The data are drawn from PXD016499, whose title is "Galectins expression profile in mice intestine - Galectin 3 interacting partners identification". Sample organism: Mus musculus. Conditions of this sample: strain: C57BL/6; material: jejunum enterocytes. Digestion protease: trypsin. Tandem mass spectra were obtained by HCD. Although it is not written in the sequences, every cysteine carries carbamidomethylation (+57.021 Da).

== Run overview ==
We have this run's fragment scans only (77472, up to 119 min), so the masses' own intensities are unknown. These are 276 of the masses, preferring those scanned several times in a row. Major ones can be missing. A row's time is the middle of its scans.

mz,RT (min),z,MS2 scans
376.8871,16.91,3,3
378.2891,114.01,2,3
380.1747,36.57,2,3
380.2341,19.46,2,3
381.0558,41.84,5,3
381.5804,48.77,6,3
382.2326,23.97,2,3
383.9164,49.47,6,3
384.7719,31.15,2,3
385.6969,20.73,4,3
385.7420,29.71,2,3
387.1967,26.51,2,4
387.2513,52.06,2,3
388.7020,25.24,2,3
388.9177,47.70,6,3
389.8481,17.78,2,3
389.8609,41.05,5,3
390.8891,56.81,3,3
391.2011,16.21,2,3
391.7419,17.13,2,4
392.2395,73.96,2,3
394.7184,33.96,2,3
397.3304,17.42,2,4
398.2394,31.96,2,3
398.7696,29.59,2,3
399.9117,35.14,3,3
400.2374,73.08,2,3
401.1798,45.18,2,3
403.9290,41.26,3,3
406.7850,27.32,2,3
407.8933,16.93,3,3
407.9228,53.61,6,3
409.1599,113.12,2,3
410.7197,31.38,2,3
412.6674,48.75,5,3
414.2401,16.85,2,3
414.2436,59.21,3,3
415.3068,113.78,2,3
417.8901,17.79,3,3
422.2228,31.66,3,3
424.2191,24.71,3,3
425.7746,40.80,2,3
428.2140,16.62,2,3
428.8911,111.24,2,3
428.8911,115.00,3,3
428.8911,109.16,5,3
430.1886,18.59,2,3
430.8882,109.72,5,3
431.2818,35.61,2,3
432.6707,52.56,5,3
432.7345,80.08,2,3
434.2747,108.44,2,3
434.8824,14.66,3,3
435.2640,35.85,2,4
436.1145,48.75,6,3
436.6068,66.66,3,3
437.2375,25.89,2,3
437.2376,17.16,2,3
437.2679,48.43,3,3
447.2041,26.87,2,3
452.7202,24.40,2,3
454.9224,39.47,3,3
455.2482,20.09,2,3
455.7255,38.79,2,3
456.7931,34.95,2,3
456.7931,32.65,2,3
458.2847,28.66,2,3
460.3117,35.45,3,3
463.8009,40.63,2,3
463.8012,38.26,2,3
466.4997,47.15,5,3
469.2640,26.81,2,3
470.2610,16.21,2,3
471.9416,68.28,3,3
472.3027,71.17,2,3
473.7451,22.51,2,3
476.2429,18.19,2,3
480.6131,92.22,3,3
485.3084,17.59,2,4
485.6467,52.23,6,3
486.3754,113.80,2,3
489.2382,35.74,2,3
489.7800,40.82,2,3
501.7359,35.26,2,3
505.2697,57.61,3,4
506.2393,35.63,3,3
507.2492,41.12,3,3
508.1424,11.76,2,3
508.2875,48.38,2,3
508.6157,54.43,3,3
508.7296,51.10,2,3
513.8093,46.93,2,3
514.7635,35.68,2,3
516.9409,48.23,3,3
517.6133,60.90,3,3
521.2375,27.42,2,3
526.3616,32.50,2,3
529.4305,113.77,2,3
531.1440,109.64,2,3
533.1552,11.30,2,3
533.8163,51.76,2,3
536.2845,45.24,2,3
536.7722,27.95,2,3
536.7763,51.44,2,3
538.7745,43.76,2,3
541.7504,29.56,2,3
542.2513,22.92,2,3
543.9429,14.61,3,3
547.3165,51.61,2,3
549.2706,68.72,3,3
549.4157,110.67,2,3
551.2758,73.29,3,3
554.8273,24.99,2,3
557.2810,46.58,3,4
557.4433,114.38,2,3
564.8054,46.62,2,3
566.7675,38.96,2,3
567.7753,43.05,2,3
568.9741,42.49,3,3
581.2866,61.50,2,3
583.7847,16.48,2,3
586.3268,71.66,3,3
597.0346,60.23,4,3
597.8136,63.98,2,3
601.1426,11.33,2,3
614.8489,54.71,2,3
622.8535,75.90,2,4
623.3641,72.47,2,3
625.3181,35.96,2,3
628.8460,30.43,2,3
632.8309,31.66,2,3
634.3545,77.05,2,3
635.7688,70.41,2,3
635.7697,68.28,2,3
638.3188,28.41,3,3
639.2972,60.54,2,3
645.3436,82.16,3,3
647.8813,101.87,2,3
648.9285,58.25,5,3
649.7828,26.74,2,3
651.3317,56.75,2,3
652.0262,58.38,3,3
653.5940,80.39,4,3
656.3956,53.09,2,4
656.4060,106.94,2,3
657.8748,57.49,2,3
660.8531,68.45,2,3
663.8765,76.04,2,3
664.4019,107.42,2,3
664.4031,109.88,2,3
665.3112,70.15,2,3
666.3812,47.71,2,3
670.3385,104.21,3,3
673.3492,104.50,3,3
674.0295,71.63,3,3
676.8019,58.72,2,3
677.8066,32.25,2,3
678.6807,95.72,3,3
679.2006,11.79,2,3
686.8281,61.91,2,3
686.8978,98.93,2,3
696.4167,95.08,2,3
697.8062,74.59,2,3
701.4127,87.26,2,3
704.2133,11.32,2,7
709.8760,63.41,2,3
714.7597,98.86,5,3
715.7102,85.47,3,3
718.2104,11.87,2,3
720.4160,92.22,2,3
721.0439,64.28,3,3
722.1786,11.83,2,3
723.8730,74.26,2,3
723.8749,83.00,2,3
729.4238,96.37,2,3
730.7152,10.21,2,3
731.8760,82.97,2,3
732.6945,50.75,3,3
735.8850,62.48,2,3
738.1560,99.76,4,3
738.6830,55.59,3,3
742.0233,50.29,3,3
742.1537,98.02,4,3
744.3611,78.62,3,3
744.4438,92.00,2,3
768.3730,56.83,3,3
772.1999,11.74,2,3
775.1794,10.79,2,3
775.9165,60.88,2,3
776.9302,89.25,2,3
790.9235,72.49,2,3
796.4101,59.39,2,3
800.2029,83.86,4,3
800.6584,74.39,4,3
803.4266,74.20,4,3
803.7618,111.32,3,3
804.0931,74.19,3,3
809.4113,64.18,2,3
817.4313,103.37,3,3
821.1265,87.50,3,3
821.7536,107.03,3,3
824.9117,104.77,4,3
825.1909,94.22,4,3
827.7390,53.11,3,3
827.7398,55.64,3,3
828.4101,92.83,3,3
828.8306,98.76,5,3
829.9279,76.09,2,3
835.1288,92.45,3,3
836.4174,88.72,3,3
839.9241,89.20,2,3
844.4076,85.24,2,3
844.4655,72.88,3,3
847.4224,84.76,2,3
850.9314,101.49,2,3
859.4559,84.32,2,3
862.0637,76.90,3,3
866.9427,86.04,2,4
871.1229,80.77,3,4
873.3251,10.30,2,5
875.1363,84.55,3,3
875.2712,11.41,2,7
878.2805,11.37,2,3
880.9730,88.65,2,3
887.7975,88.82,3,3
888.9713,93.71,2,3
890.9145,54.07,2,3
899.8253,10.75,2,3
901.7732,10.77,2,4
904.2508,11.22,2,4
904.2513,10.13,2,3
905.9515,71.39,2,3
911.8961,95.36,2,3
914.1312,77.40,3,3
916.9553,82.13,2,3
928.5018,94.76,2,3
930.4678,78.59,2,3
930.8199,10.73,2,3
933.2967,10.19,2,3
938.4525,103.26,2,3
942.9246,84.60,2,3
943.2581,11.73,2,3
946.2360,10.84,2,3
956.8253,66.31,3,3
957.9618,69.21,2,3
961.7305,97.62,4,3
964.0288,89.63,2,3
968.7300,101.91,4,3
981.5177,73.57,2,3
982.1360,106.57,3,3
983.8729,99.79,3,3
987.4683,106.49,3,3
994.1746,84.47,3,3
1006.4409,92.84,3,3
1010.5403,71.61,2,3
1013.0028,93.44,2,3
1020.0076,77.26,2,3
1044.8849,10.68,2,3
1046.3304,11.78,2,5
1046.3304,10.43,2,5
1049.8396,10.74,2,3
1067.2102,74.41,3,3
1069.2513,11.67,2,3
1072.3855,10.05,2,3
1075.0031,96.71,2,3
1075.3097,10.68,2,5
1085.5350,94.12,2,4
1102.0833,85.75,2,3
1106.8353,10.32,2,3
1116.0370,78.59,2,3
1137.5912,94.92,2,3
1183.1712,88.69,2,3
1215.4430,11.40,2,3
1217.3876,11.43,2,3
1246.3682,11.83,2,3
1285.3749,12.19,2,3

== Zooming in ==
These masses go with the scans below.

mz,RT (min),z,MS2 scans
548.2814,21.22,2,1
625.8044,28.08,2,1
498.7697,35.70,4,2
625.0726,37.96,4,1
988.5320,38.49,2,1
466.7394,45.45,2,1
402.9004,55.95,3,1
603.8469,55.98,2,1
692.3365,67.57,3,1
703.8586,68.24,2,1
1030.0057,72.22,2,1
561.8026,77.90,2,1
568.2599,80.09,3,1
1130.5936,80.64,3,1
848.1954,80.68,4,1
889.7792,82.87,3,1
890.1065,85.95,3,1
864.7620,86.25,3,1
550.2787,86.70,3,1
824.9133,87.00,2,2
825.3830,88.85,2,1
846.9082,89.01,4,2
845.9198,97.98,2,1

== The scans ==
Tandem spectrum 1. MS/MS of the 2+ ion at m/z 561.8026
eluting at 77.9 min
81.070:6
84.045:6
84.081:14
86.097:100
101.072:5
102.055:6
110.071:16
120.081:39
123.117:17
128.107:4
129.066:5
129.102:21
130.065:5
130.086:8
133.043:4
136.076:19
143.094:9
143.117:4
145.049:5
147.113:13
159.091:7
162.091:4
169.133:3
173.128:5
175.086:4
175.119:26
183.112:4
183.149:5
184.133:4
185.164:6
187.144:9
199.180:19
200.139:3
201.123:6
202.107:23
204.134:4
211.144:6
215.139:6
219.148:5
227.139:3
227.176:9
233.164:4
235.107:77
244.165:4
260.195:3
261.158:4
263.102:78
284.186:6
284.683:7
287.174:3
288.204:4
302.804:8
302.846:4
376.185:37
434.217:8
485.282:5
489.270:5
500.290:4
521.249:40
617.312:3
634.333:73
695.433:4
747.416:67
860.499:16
Peaks accounted for: 175.119 y1 | 434.217 y3 | 521.249 y4 | 634.333 y5 | 747.416 y6 | 860.499 y7 | 263.102 b2 | 376.185 b3 | 489.270 b4 | 617.312 y5-NH3 | 235.107 a2 | 173.128 int(LS-CO) | 183.112 int(LS-H2O) | 199.180 int(II-CO) | 201.123 int(LS) | 227.176 int(II) | 233.164 int(FI-CO) | 261.158 int(FI) | 86.097 imm L/I | 120.081 imm F | 133.043 imm C(cam)
Candidates, best first:
1. DFIILSCVR, probability 0.99

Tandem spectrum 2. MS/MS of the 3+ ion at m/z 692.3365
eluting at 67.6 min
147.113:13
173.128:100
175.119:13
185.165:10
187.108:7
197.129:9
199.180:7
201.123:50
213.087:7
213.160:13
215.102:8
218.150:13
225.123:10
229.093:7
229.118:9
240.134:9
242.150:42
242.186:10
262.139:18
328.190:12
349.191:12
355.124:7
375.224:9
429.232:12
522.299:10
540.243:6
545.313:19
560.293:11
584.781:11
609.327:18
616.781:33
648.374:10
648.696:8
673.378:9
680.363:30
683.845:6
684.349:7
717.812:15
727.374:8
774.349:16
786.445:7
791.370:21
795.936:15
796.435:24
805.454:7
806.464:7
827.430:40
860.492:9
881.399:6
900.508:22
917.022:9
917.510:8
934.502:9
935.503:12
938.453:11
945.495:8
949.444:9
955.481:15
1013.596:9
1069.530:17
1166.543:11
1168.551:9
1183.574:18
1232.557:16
Peaks accounted for: 175.119 y1 | 791.370 y6 | 949.444 y8 | 1232.557 y11 | 616.781 y11²⁺ | 717.812 y13²⁺ | 774.349 y14²⁺ | 881.399 y16²⁺ | 201.123 b2 | 429.232 b4 | 1183.574 b12 | 727.374 y6-CH4SO | 1168.551 y11-CH4SO | 584.781 y11-CH4SO²⁺ | 173.128 a2
Candidates, best first:
1. SLLDVISDPDAGTPEDKM[+15.9949]R, probability 0.99
Probable second peptide in the scan: SLNNQFASFIDK (2+), giving 147.113 y1 | 262.139 y2 | 375.224 y3 | 609.327 y5 | 680.363 y6 | 827.430 y7 | 955.481 y8 | 1069.530 y9

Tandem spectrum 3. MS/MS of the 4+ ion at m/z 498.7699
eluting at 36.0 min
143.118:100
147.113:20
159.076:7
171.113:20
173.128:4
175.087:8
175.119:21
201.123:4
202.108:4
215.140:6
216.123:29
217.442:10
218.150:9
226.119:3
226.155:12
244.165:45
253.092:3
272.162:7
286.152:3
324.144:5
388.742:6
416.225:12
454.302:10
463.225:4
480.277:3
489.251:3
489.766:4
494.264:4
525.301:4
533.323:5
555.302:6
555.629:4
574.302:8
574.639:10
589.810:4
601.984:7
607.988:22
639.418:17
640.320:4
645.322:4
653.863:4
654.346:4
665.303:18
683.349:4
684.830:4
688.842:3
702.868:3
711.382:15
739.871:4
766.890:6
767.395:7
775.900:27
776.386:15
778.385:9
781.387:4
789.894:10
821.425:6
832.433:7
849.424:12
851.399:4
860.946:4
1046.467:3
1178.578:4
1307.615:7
Peaks accounted for: 147.113 y1 | 244.165 y2 | 454.302 y4 | 639.418 y6 | 388.742 y7²⁺ | 525.301 y9²⁺ | 589.810 y10²⁺ | 653.863 y11²⁺ | 711.382 y12²⁺ | 775.900 y13²⁺ | 832.433 y14²⁺ | 555.302 y14³⁺ | 860.946 y15²⁺ | 574.302 y15³⁺ | 607.988 y16³⁺ | 171.113 b2 | 272.162 b3 | 226.155 y2-H2O | 702.868 y12-NH3²⁺ | 766.890 y13-H2O²⁺ | 767.395 y13-NH3²⁺ | 143.118 a2 | 494.264 precursor-H2O⁴⁺ | 159.076 int(TG) | 215.140 int(IT) | 574.639 y15³⁺ M+1
Candidates, best first:
1. GITGIEDKEAW[+15.9949]HGKPLPK, probability 0.70
2. other, probability 0.30

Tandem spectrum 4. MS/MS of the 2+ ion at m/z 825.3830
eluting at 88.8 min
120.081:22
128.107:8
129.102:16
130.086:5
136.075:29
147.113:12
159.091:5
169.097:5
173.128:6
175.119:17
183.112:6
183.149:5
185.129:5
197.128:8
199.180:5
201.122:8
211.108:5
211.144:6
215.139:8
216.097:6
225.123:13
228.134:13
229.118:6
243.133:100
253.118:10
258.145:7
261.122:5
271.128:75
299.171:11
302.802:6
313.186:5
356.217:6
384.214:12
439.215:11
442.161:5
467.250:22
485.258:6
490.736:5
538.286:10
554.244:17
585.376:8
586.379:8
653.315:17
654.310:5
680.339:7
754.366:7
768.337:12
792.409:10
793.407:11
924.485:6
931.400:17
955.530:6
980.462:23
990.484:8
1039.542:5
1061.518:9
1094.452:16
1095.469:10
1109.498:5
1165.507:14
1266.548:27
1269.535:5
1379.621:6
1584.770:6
Peaks accounted for: 147.113 y1 | 439.215 y3 | 554.244 y4 | 653.315 y5 | 768.337 y6 | 931.400 y7 | 1094.452 y8 | 1165.507 y9 | 1266.548 y10 | 1379.621 y11 | 271.128 b2 | 384.214 b3 | 485.258 b4 | 129.102 y1-H2O | 130.086 y1-NH3 | 258.145 y2-H2O | 253.118 b2-H2O | 467.250 b4-H2O | 538.286 b5-H2O | 243.133 a2 | 356.217 a3 | 197.128 int(LT-H2O) | 215.139 int(LT) | 442.161 int(YYD) | 136.075 imm Y
Candidates, best first:
1. [+42.0106]-DLLTAYYDVDYEK, probability 0.80
2. other, probability 0.20

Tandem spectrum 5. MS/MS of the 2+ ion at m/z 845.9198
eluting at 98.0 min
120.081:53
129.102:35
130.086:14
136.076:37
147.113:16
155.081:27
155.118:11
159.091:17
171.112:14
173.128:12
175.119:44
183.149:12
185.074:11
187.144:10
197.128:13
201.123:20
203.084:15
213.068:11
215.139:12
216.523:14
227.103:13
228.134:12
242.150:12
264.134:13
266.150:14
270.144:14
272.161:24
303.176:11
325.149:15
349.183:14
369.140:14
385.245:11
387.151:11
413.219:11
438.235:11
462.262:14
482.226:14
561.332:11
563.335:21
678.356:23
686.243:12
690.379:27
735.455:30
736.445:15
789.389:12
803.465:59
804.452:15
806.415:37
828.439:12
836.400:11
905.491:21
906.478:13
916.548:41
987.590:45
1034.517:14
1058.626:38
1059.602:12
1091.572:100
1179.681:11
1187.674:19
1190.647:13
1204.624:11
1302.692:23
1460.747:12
Peaks accounted for: 175.119 y1 | 349.183 y3 | 462.262 y4 | 561.332 y5 | 690.379 y6 | 803.465 y7 | 916.548 y8 | 987.590 y9 | 1058.626 y10 | 1187.674 y11 | 1302.692 y12 | 1460.747 y14 | 213.068 b2-H2O | 325.149 b4-CH4SO | 686.243 b7-H2O | 203.084 a2 | 387.151 int(DEAA)
Candidates, best first:
1. [+26.0157]-GM[+15.9949]GTDEAAIIEVLSSR, probability 0.80
2. other, probability 0.20

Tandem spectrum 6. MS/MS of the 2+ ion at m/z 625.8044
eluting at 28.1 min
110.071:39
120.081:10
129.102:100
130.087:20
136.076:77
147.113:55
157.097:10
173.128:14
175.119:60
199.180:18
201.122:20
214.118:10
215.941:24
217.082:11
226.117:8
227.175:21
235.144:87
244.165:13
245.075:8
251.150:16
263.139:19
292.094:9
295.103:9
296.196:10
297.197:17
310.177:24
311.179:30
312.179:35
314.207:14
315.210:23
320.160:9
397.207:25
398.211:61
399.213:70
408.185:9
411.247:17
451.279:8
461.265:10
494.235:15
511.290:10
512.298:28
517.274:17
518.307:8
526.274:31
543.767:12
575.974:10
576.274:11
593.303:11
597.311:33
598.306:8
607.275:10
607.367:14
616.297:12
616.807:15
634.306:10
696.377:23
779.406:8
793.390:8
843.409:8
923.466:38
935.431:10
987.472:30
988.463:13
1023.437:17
Peaks accounted for: -
Candidates, best first: unassigned

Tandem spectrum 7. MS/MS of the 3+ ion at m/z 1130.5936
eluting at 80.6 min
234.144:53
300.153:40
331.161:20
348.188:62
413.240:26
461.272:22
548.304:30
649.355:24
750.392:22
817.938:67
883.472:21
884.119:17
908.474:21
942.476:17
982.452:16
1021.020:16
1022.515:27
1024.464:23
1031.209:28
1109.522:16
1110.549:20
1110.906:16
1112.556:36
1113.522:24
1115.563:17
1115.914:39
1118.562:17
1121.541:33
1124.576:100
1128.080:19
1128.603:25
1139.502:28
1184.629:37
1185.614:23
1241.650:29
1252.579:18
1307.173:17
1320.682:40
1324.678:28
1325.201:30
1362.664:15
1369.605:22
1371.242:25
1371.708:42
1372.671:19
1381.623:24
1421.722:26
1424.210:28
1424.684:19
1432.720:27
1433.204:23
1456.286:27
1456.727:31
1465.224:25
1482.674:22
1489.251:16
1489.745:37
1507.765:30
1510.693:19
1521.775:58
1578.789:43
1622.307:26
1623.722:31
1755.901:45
Peaks accounted for: 234.144 y2 | 348.188 y3 | 461.272 y4 | 548.304 y5 | 649.355 y6 | 750.392 y7 | 908.474 y9 | 1022.515 y10 | 817.938 y15²⁺ | 1324.678 y24²⁺ | 1432.720 y26²⁺ | 1489.251 y27²⁺ | 300.153 b3 | 413.240 b4 | 1755.901 b16 | 1021.020 b18²⁺ | 1128.080 b20²⁺ | 1184.629 b21²⁺ | 1241.650 b22²⁺ | 1320.682 b24²⁺ | 1421.722 b26²⁺ | 1465.224 b27²⁺ | 1521.775 b28²⁺ | 1578.789 b29²⁺ | 1622.307 b30²⁺ | 331.161 y3-NH3 | 1118.562 y11-NH3 | 1128.603 y21-H2O²⁺ | 1424.210 y26-NH3²⁺ | 942.476 b9-H2O | 1456.727 b27-NH3²⁺ | 1124.576 precursor-H2O³⁺ | 1489.745 y27²⁺ M+1
Candidates, best first:
1. GLEILTDMSRPVQLSDRETLLNSATTSLNSK, probability 0.98

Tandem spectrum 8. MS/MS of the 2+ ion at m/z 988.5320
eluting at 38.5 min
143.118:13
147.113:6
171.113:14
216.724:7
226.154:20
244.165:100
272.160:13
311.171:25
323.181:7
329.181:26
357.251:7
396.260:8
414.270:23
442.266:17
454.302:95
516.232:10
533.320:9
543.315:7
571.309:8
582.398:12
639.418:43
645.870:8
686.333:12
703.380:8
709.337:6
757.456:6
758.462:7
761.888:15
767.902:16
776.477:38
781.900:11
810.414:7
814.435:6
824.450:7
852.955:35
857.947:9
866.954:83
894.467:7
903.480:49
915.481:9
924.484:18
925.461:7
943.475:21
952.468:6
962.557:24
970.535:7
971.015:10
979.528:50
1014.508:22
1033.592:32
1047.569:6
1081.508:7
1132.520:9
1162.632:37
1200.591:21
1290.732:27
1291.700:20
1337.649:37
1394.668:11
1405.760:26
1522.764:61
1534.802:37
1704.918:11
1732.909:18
Peaks accounted for: 147.113 y1 | 244.165 y2 | 357.251 y3 | 454.302 y4 | 582.398 y5 | 639.418 y6 | 776.477 y7 | 962.557 y8 | 1033.592 y9 | 1162.632 y10 | 1290.732 y11 | 645.870 y11²⁺ | 1405.760 y12 | 703.380 y12²⁺ | 1534.802 y13 | 767.902 y13²⁺ | 824.450 y14²⁺ | 1704.918 y15 | 852.955 y15²⁺ | 903.480 y16²⁺ | 171.113 b2 | 272.160 b3 | 329.181 b4 | 442.266 b5 | 571.309 b6 | 686.333 b7 | 814.435 b8 | 943.475 b9 | 1014.508 b10 | 1200.591 b11 | 1337.649 b12 | 1394.668 b13 | 1522.764 b14 | 761.888 b14²⁺ | 810.414 b15²⁺ | 1732.909 b16 | 866.954 b16²⁺ | 915.481 b17²⁺ | 226.154 y2-H2O | 894.467 y16-H2O²⁺ | 311.171 b4-H2O | 925.461 b9-H2O | 857.947 b16-H2O²⁺ | 143.118 a2 | 414.270 a5 | 543.315 a6 | 979.528 precursor-H2O²⁺ | 323.181 int(HGK) | 396.260 int(GKPL)
Candidates, best first:
1. GITGIEDKEAWHGKPLPK, probability 0.99

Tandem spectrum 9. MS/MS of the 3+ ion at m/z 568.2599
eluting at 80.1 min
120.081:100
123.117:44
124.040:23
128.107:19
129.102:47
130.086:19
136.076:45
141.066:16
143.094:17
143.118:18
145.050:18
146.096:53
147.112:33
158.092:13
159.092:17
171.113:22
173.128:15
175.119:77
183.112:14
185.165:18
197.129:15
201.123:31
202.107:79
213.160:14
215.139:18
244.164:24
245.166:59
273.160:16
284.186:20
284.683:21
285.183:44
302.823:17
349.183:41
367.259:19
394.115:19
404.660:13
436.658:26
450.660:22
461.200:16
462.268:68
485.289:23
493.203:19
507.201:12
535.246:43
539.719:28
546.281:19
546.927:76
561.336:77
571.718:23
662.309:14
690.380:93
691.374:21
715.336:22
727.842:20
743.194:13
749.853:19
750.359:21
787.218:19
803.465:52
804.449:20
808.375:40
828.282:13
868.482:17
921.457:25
Peaks accounted for: 175.119 y1 | 349.183 y3 | 462.268 y4 | 561.336 y5 | 690.380 y6 | 803.465 y7 | 749.853 y14²⁺ | 787.218 b8 | 158.092 y1-NH3 | 485.289 y9-H2O²⁺ | 662.309 y12-NH3²⁺ | 141.066 b2-CH4SO | 546.927 precursor-CH4SO³⁺ | 750.359 y14²⁺ M+1
Candidates, best first:
1. GM[+15.9949]GTDEAAIIEVLSSR + a calcium ion in place of two protons (+37.947 Da) (site open), probability 0.90

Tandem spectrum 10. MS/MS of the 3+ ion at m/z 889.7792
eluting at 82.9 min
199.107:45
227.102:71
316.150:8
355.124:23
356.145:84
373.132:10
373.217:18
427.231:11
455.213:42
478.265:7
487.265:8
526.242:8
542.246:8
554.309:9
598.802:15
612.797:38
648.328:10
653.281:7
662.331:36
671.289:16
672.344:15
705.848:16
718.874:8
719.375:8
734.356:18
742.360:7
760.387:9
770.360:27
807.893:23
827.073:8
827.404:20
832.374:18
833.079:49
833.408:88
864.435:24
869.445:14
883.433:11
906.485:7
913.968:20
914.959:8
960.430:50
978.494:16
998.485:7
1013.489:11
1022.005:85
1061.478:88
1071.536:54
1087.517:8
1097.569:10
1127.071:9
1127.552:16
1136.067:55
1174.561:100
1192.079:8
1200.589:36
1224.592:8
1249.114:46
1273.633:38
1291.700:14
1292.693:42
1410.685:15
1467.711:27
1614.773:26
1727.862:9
Peaks accounted for: 373.217 y3 | 487.265 y4 | 672.344 y6 | 832.374 y7 | 960.430 y9 | 1061.478 y10 | 1174.561 y11 | 1273.633 y12 | 1410.685 y13 | 705.848 y13²⁺ | 1467.711 y14 | 734.356 y14²⁺ | 1614.773 y15 | 807.893 y15²⁺ | 1727.862 y16 | 864.435 y16²⁺ | 913.968 y17²⁺ | 978.494 y18²⁺ | 1022.005 y19²⁺ | 1071.536 y20²⁺ | 1136.067 y21²⁺ | 1200.589 y22²⁺ | 1249.114 y23²⁺ | 833.079 y23³⁺ | 526.242 b5 | 998.485 b19²⁺ | 1013.489 y19-NH3²⁺ | 1127.071 y21-H2O²⁺ | 1127.552 y21-NH3²⁺ | 1192.079 y22-NH3²⁺ | 199.107 int(PT) | 227.102 int(PE) | 316.150 int(EVS) | 356.145 int(PEE) | 455.213 int(PEEV) | 542.246 int(PEEVS) | 671.289 int(PEEVSE) | 833.408 y23³⁺ M+1
Candidates, best first:
1. VAPEEVSEVIFGHVLTAGCGQNPTR, probability 0.99

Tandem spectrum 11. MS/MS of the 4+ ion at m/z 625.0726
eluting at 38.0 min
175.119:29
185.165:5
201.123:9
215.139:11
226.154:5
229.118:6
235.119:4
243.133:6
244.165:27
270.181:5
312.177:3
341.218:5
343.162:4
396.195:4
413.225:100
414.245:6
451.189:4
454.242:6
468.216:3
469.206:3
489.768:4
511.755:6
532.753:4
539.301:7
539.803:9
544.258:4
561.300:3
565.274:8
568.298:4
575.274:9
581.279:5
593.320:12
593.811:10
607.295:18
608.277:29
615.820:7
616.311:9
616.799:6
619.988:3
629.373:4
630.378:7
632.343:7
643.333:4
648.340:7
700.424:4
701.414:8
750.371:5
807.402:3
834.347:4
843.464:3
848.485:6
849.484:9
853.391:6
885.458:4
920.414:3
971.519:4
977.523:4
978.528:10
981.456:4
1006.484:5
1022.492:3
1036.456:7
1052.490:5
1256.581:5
Peaks accounted for: 244.165 y2 | 843.464 y7 | 971.519 y8 | 750.371 y14²⁺ | 243.133 b2 | 885.458 b8 | 226.154 y2-H2O | 413.225 y7-H2O²⁺ | 648.340 y12-H2O²⁺ | 215.139 a2 | 270.181 int(VLG) | 341.218 int(VQL) | 343.162 int(GDAV) | 643.333 int(PHHTAV)
Candidates, best first:
1. IEPHHTAVLGEGDAVQLENKDPK, probability 0.90

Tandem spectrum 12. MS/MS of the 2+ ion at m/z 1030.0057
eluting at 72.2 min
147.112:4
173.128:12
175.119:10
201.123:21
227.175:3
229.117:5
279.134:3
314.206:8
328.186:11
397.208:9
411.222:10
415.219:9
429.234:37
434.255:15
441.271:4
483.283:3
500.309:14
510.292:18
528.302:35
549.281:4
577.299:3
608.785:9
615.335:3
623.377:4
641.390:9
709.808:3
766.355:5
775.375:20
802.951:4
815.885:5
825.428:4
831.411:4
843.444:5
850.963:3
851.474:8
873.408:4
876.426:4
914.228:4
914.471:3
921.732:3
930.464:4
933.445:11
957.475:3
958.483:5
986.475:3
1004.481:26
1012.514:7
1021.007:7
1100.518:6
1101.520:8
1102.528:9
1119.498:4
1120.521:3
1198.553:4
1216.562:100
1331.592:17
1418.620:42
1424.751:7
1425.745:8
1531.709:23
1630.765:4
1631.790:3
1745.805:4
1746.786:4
Compared with scan 2, this peptide measures about 15.99 Da lighter. Shared peaks include that scan's b2, b4 and y1. Shifted by that mass, divided by the ion's charge: scan 2's y6 to 775.375, y8 to 933.445, y11 to 1216.562, y11²⁺ to 608.785, y13²⁺ to 709.808.
Peaks accounted for: 175.119 y1 | 434.255 y3 | 549.281 y4 | 775.375 y6 | 876.426 y7 | 933.445 y8 | 1004.481 y9 | 1119.498 y10 | 1216.562 y11 | 608.785 y11²⁺ | 1331.592 y12 | 1418.620 y13 | 709.808 y13²⁺ | 1531.709 y14 | 766.355 y14²⁺ | 1630.765 y15 | 815.885 y15²⁺ | 1745.805 y16 | 873.408 y16²⁺ | 201.123 b2 | 314.206 b3 | 429.234 b4 | 528.302 b5 | 641.390 b6 | 843.444 b8 | 1198.553 y11-H2O | 411.222 b4-H2O | 510.292 b5-H2O | 623.377 b6-H2O | 825.428 b8-H2O | 173.128 a2 | 500.309 a5 | 1021.007 precursor-H2O²⁺ | 227.175 int(LL) | 229.117 int(LD) | 328.186 int(LDV) | 415.219 int(DVIS) | 441.271 int(LLDV)
Candidates, best first:
1. SLLDVISDPDAGTPEDKMR, probability 0.99

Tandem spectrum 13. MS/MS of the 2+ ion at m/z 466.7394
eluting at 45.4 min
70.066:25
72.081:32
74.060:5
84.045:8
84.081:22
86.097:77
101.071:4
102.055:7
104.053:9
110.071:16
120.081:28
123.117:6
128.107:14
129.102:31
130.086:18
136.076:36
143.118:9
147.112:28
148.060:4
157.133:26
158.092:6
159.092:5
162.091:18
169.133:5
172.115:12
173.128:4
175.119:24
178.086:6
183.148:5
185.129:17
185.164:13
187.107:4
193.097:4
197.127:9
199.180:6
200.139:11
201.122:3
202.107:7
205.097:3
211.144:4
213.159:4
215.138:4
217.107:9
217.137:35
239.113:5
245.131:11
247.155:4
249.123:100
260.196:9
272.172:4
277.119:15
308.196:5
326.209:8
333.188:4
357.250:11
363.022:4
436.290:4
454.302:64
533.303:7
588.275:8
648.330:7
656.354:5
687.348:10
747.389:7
Peaks accounted for: 147.112 y1 | 260.196 y2 | 357.250 y3 | 454.302 y4 | 656.354 y6 | 277.119 b2 | 129.102 y1-H2O | 130.086 y1-NH3 | 436.290 y4-H2O | 249.123 a2 | 183.148 int(PL-CO) | 211.144 int(PL) | 308.196 int(PPL) | 70.066 imm P | 84.081 imm K-NH3 | 86.097 imm L/I | 136.076 imm Y
Candidates, best first:
1. [+26.0157]-SYSDPPLK, probability 0.85
2. other, probability 0.15

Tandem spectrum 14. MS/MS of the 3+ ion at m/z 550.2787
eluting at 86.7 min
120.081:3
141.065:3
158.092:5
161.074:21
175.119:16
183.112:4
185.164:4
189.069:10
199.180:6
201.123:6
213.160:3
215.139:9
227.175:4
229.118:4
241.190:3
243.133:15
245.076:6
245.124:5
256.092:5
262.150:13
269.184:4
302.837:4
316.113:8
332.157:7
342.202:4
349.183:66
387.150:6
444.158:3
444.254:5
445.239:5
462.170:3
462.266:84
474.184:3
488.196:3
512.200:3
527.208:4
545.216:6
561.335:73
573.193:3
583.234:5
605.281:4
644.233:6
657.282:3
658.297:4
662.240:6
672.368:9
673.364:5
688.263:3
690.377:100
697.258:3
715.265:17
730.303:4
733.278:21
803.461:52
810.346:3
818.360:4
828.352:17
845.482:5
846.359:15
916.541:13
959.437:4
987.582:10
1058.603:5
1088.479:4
Against scan 9, this peptide measures about 53.94 Da lighter. Recurring here: that scan's y1, y3, y4, y5, y6 and y7. Moved by the same mass: scan 9's b8 to 733.278.
Peaks accounted for: 175.119 y1 | 262.150 y2 | 349.183 y3 | 462.266 y4 | 561.335 y5 | 690.377 y6 | 803.461 y7 | 916.541 y8 | 987.582 y9 | 189.069 b2 | 462.170 b5 | 662.240 b7 | 733.278 b8 | 846.359 b9 | 158.092 y1-NH3 | 245.124 y2-NH3 | 332.157 y3-NH3 | 444.254 y4-H2O | 445.239 y4-NH3 | 672.368 y6-H2O | 444.158 b5-H2O | 573.193 b6-H2O | 644.233 b7-H2O | 715.265 b8-H2O | 828.352 b9-H2O | 161.074 a2 | 183.112 int(LS-H2O) | 185.164 int(VL-CO) | 199.180 int(II-CO) | 201.123 int(LS) | 213.160 int(VL) | 215.139 int(IE-CO) | 227.175 int(II) | 229.118 int(EV) | 243.133 int(IE) | 245.076 int(DE) | 316.113 int(DEA) | 342.202 int(IEV) | 387.150 int(DEAA)
Candidates, best first:
1. GMGTDEAAIIEVLSSR, probability 0.99

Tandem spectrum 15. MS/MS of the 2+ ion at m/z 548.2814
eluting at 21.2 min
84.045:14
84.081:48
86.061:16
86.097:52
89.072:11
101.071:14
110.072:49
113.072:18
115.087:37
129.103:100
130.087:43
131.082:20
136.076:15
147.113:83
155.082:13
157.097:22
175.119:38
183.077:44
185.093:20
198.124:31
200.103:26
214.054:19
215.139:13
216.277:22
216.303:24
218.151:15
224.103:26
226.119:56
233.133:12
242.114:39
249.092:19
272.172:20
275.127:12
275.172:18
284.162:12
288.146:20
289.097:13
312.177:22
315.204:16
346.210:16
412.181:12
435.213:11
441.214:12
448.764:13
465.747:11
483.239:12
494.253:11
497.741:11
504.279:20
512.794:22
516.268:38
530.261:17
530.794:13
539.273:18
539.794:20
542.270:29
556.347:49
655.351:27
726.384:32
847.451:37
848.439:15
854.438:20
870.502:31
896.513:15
Peaks accounted for: 175.119 y1 | 312.177 y2 | 542.270 y4 | 726.384 y6 | 854.438 y7 | 242.114 b2 | 441.214 b4 | 655.351 b6 | 483.239 y8-NH3²⁺ | 224.103 b2-H2O | 86.061 a1 | 539.273 precursor-H2O²⁺ | 84.045 imm E-H2O | 86.097 imm L/I | 101.071 imm Q | 110.072 imm H
Candidates, best first:
1. [+42.0106]-AQQAITEHR, probability 0.70
2. other, probability 0.30

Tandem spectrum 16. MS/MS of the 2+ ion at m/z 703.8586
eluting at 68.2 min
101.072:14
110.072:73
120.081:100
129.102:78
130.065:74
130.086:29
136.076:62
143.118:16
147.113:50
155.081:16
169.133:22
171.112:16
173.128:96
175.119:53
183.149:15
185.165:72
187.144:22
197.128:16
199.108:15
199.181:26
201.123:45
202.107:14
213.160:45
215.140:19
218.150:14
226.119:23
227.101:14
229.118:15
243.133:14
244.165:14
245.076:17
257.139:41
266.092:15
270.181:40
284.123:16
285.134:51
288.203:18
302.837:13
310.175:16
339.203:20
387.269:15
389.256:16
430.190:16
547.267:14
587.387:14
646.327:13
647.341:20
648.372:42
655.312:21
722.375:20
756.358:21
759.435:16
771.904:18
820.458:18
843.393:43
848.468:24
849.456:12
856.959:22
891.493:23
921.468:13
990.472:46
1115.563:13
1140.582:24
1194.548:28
Peaks accounted for: 147.113 y1 | 218.150 y2 | 655.312 y6 | 756.358 y7 | 843.393 y8 | 990.472 y9 | 1194.548 y11 | 213.160 b2 | 270.181 b3 | 129.102 y1-H2O | 130.086 y1-NH3 | 201.123 y2-NH3 | 185.165 a2 | 101.072 imm Q | 110.072 imm H | 120.081 imm F
Candidates, best first:
1. VLGFFSTGDQHAK, probability 0.99

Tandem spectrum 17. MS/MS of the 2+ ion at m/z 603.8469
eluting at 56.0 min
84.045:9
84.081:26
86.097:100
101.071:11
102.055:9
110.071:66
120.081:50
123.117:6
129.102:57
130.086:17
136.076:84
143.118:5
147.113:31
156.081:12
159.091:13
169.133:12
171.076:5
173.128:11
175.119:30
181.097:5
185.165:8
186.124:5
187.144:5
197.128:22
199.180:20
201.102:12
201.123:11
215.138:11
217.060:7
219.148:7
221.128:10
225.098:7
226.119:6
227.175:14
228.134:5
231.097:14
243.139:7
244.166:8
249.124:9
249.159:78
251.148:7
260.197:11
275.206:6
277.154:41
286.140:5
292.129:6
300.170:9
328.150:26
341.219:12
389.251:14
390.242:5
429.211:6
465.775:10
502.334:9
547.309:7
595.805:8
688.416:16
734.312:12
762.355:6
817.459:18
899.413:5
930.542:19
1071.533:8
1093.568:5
Peaks accounted for: 147.113 y1 | 275.206 y2 | 389.251 y3 | 502.334 y4 | 688.416 y5 | 817.459 y6 | 930.542 y7 | 465.775 y7²⁺ | 547.309 y8²⁺ | 277.154 b2 | 390.242 b3 | 129.102 y1-H2O | 130.086 y1-NH3 | 249.159 a2 | 228.134 int(IN) | 300.170 int(WI) | 429.211 int(LEW) | 84.045 imm E-H2O | 84.081 imm K-NH3 | 86.097 imm L/I | 102.055 imm E | 136.076 imm Y | 159.091 imm W
Candidates, best first:
1. LYLEWINKK, probability 0.99

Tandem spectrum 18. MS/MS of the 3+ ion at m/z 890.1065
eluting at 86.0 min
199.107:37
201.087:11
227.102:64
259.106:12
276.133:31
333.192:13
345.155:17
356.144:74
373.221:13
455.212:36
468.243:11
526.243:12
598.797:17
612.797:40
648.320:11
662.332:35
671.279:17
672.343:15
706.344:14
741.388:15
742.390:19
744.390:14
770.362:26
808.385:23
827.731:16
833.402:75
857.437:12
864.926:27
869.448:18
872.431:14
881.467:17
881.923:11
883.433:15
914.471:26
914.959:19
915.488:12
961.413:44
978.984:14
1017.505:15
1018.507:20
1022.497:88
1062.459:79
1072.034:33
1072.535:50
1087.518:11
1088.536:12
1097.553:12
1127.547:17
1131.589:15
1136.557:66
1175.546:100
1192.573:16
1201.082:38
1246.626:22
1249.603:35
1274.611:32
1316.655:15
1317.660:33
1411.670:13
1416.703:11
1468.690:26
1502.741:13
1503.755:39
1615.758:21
Relative to scan 10, the neutral mass is about 0.98 Da heavier. The peaks in common include scan 10's b5 and y3. Shifted by that mass: scan 10's y9 to 961.413, y10 to 1062.459, y11 to 1175.546, y12 to 1274.611, y13 to 1411.670.
Peaks accounted for: 373.221 y3 | 961.413 y9 | 1062.459 y10 | 1175.546 y11 | 1274.611 y12 | 1411.670 y13 | 706.344 y13²⁺ | 1468.690 y14 | 1615.758 y15 | 808.385 y15²⁺ | 864.926 y16²⁺ | 914.471 y17²⁺ | 978.984 y18²⁺ | 1022.497 y19²⁺ | 1072.034 y20²⁺ | 1136.557 y21²⁺ | 1201.082 y22²⁺ | 1249.603 y23²⁺ | 833.402 y23³⁺ | 526.243 b5 | 1127.547 y21-H2O²⁺ | 1192.573 y22-NH3²⁺ | 199.107 int(PT) | 227.102 int(PE) | 356.144 int(PEE) | 455.212 int(PEEV) | 1072.535 y20²⁺ M+1
Candidates, best first:
1. VAPEEVSEVIFGHVLTAGCGQN[+0.9840]PTR, probability 0.75
2. VAPEEVSEVIFGHVLTAGCGQ[+0.9840]NPTR, probability 0.10
3. other, probability 0.15
Localization is not certain.

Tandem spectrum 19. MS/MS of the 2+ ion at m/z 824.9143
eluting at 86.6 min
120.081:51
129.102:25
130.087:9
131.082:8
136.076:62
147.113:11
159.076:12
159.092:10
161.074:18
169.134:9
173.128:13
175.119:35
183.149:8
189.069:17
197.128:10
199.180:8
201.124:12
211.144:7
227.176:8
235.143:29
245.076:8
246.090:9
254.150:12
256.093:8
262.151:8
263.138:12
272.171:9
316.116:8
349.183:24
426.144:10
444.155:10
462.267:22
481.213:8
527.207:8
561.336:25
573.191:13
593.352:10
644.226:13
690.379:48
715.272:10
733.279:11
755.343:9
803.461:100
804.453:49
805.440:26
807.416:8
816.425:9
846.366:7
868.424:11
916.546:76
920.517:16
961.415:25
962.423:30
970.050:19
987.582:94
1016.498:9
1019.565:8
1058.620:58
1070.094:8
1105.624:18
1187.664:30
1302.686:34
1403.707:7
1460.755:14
Same neutral mass as scan 14, in a different charge state and at about the same time. Shared peaks include scan 14's y2, y3, y4, y5, y6, y7, y8 and y9.
Peaks accounted for: 175.119 y1 | 262.151 y2 | 349.183 y3 | 462.267 y4 | 561.336 y5 | 690.379 y6 | 803.461 y7 | 916.546 y8 | 987.582 y9 | 1058.620 y10 | 1187.664 y11 | 1302.686 y12 | 1460.755 y14 | 189.069 b2 | 246.090 b3 | 733.279 b8 | 846.366 b9 | 444.155 b5-H2O | 573.191 b6-H2O | 715.272 b8-H2O | 161.074 a2 | 131.082 int(GT-CO) | 159.076 int(GT) | 173.128 int(LS-CO) | 199.180 int(II-CO) | 201.124 int(LS) | 227.176 int(II) | 245.076 int(DE) | 316.116 int(DEA)
Candidates, best first:
1. GMGTDEAAIIEVLSSR, probability 0.99

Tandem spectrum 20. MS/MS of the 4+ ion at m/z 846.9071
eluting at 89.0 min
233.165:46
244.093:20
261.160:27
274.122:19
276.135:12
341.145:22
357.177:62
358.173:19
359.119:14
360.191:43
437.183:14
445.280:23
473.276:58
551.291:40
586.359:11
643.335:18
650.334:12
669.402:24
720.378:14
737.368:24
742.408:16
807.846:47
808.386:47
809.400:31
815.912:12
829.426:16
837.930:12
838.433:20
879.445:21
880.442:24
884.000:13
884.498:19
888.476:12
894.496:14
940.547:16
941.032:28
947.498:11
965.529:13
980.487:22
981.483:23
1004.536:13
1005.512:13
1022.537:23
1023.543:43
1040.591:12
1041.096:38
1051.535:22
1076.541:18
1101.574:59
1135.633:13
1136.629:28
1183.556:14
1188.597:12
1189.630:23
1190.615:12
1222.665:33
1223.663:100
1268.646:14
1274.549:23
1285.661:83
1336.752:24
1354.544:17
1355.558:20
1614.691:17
Peaks accounted for: 445.280 y4 | 1004.536 y9 | 1101.574 y10 | 551.291 y10²⁺ | 1188.597 y11 | 1285.661 y12 | 643.335 y12²⁺ | 261.160 b2 | 1274.549 b10 | 1614.691 b13 | 807.846 b13²⁺ | 1268.646 y12-NH3 | 233.165 a2 | 341.145 int(PEN)
Candidates, best first:
1. FILDGWHEM[+15.9949]EPENPLFQPSPSMNNLVAQK, probability 0.90

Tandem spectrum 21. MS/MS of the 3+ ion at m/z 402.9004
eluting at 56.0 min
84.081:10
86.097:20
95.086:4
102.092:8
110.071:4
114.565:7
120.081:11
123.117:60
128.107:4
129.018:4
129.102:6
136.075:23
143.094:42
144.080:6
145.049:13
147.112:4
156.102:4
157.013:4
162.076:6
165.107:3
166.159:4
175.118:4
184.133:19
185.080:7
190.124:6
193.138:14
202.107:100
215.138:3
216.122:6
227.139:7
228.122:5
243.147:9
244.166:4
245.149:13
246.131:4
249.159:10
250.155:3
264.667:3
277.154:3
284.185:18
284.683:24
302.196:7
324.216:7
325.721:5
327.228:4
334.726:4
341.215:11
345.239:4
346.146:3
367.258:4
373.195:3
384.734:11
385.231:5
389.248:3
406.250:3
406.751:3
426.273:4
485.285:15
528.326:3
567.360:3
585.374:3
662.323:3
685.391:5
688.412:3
Same neutral mass as scan 17, in a different charge state and at about the same time. Recurring here: that scan's b2, y1, y3 and y5.
Peaks accounted for: 147.112 y1 | 389.248 y3 | 688.412 y5 | 277.154 b2 | 129.102 y1-H2O | 249.159 a2 | 84.081 imm K-NH3 | 86.097 imm L/I | 136.075 imm Y
Candidates, best first:
1. LYLEWINKK, probability 0.85
2. other, probability 0.15

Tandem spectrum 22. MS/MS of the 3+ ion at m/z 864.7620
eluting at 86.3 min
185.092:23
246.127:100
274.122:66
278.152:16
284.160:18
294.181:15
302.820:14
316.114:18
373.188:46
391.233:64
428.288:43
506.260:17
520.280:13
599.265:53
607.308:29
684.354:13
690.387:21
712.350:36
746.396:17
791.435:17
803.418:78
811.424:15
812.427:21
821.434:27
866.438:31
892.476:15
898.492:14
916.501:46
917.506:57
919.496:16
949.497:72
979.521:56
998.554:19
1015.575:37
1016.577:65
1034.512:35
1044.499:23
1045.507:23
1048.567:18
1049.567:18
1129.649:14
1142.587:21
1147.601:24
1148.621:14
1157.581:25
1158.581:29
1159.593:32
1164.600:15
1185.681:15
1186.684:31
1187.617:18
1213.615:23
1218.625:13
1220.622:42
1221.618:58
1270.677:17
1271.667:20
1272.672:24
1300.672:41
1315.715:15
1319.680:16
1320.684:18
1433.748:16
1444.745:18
Peaks accounted for: 278.152 y2 | 520.280 y4 | 690.387 y6 | 791.435 y7 | 919.496 y8 | 1034.512 y9 | 1147.601 y10 | 1218.625 y11 | 866.438 b9 | 979.521 b10 | 1142.587 b11 | 1213.615 b12 | 607.308 b12²⁺ | 1157.581 b22²⁺
Candidates, best first:
1. AATTGHVIDIYACALDQTGLLEMK as its M+1 isotope, probability 0.85
2. other, probability 0.15

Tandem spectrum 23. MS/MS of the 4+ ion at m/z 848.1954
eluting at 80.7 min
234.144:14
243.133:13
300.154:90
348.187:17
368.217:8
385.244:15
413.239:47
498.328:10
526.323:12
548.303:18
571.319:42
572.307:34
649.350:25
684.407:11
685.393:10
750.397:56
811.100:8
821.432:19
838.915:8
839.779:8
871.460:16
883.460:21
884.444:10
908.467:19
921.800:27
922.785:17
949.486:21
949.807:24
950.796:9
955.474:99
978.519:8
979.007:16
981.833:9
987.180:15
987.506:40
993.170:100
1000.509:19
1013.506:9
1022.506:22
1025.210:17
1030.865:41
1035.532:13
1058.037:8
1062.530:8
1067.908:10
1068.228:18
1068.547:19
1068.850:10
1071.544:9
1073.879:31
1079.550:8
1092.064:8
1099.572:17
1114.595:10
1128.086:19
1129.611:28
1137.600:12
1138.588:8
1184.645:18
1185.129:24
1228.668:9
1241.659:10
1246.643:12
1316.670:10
Same neutral mass as scan 7, at another charge and at about the same time. Shared peaks include that scan's b22²⁺, y2, y3, y5, y6, y7, y9 and y10.
Peaks accounted for: 234.144 y2 | 348.187 y3 | 548.303 y5 | 649.350 y6 | 750.397 y7 | 821.432 y8 | 908.467 y9 | 1022.506 y10 | 1137.600 y21²⁺ | 839.779 y23³⁺ | 883.460 y24³⁺ | 921.800 y25³⁺ | 993.170 y27³⁺ | 1030.865 y28³⁺ | 1073.879 y29³⁺ | 300.154 b3 | 413.239 b4 | 526.323 b5 | 1071.544 b19²⁺ | 1128.086 b20²⁺ | 1241.659 b22²⁺ | 1062.530 b19-H2O²⁺ | 385.244 a4 | 498.328 a5 | 243.133 int(LE)
Candidates, best first:
1. GLEILTDMSRPVQLSDRETLLNSATTSLNSK, probability 0.99

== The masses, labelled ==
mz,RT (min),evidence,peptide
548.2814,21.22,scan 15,[+42.0106]-AQQAITEHR (uncertain)
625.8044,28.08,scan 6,no label
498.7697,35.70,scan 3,GITGIEDKEAW[+15.9949]HGKPLPK (uncertain)
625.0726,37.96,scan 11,IEPHHTAVLGEGDAVQLENKDPK
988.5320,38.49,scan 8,GITGIEDKEAWHGKPLPK
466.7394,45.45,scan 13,[+26.0157]-SYSDPPLK
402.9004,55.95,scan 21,LYLEWINKK
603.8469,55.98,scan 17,LYLEWINKK
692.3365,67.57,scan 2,SLLDVISDPDAGTPEDKM[+15.9949]R
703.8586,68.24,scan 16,VLGFFSTGDQHAK
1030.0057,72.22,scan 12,SLLDVISDPDAGTPEDKMR
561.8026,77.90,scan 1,DFIILSCVR
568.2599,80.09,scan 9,"GM[+15.9949]GTDEAAIIEVLSSR, carrying a calcium ion in place of two protons (+37.947 Da) at an undetermined site"
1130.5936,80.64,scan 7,GLEILTDMSRPVQLSDRETLLNSATTSLNSK
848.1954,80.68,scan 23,GLEILTDMSRPVQLSDRETLLNSATTSLNSK
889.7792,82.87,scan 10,VAPEEVSEVIFGHVLTAGCGQNPTR
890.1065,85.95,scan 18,VAPEEVSEVIFGHVLTAGCGQN[+0.9840]PTR (site uncertain)
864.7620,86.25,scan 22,AATTGHVIDIYACALDQTGLLEMK as its M+1 isotope
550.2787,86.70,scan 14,GMGTDEAAIIEVLSSR
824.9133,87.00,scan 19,GMGTDEAAIIEVLSSR
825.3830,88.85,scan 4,[+42.0106]-DLLTAYYDVDYEK (uncertain)
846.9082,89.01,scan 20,FILDGWHEM[+15.9949]EPENPLFQPSPSMNNLVAQK
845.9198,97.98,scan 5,[+26.0157]-GM[+15.9949]GTDEAAIIEVLSSR (uncertain)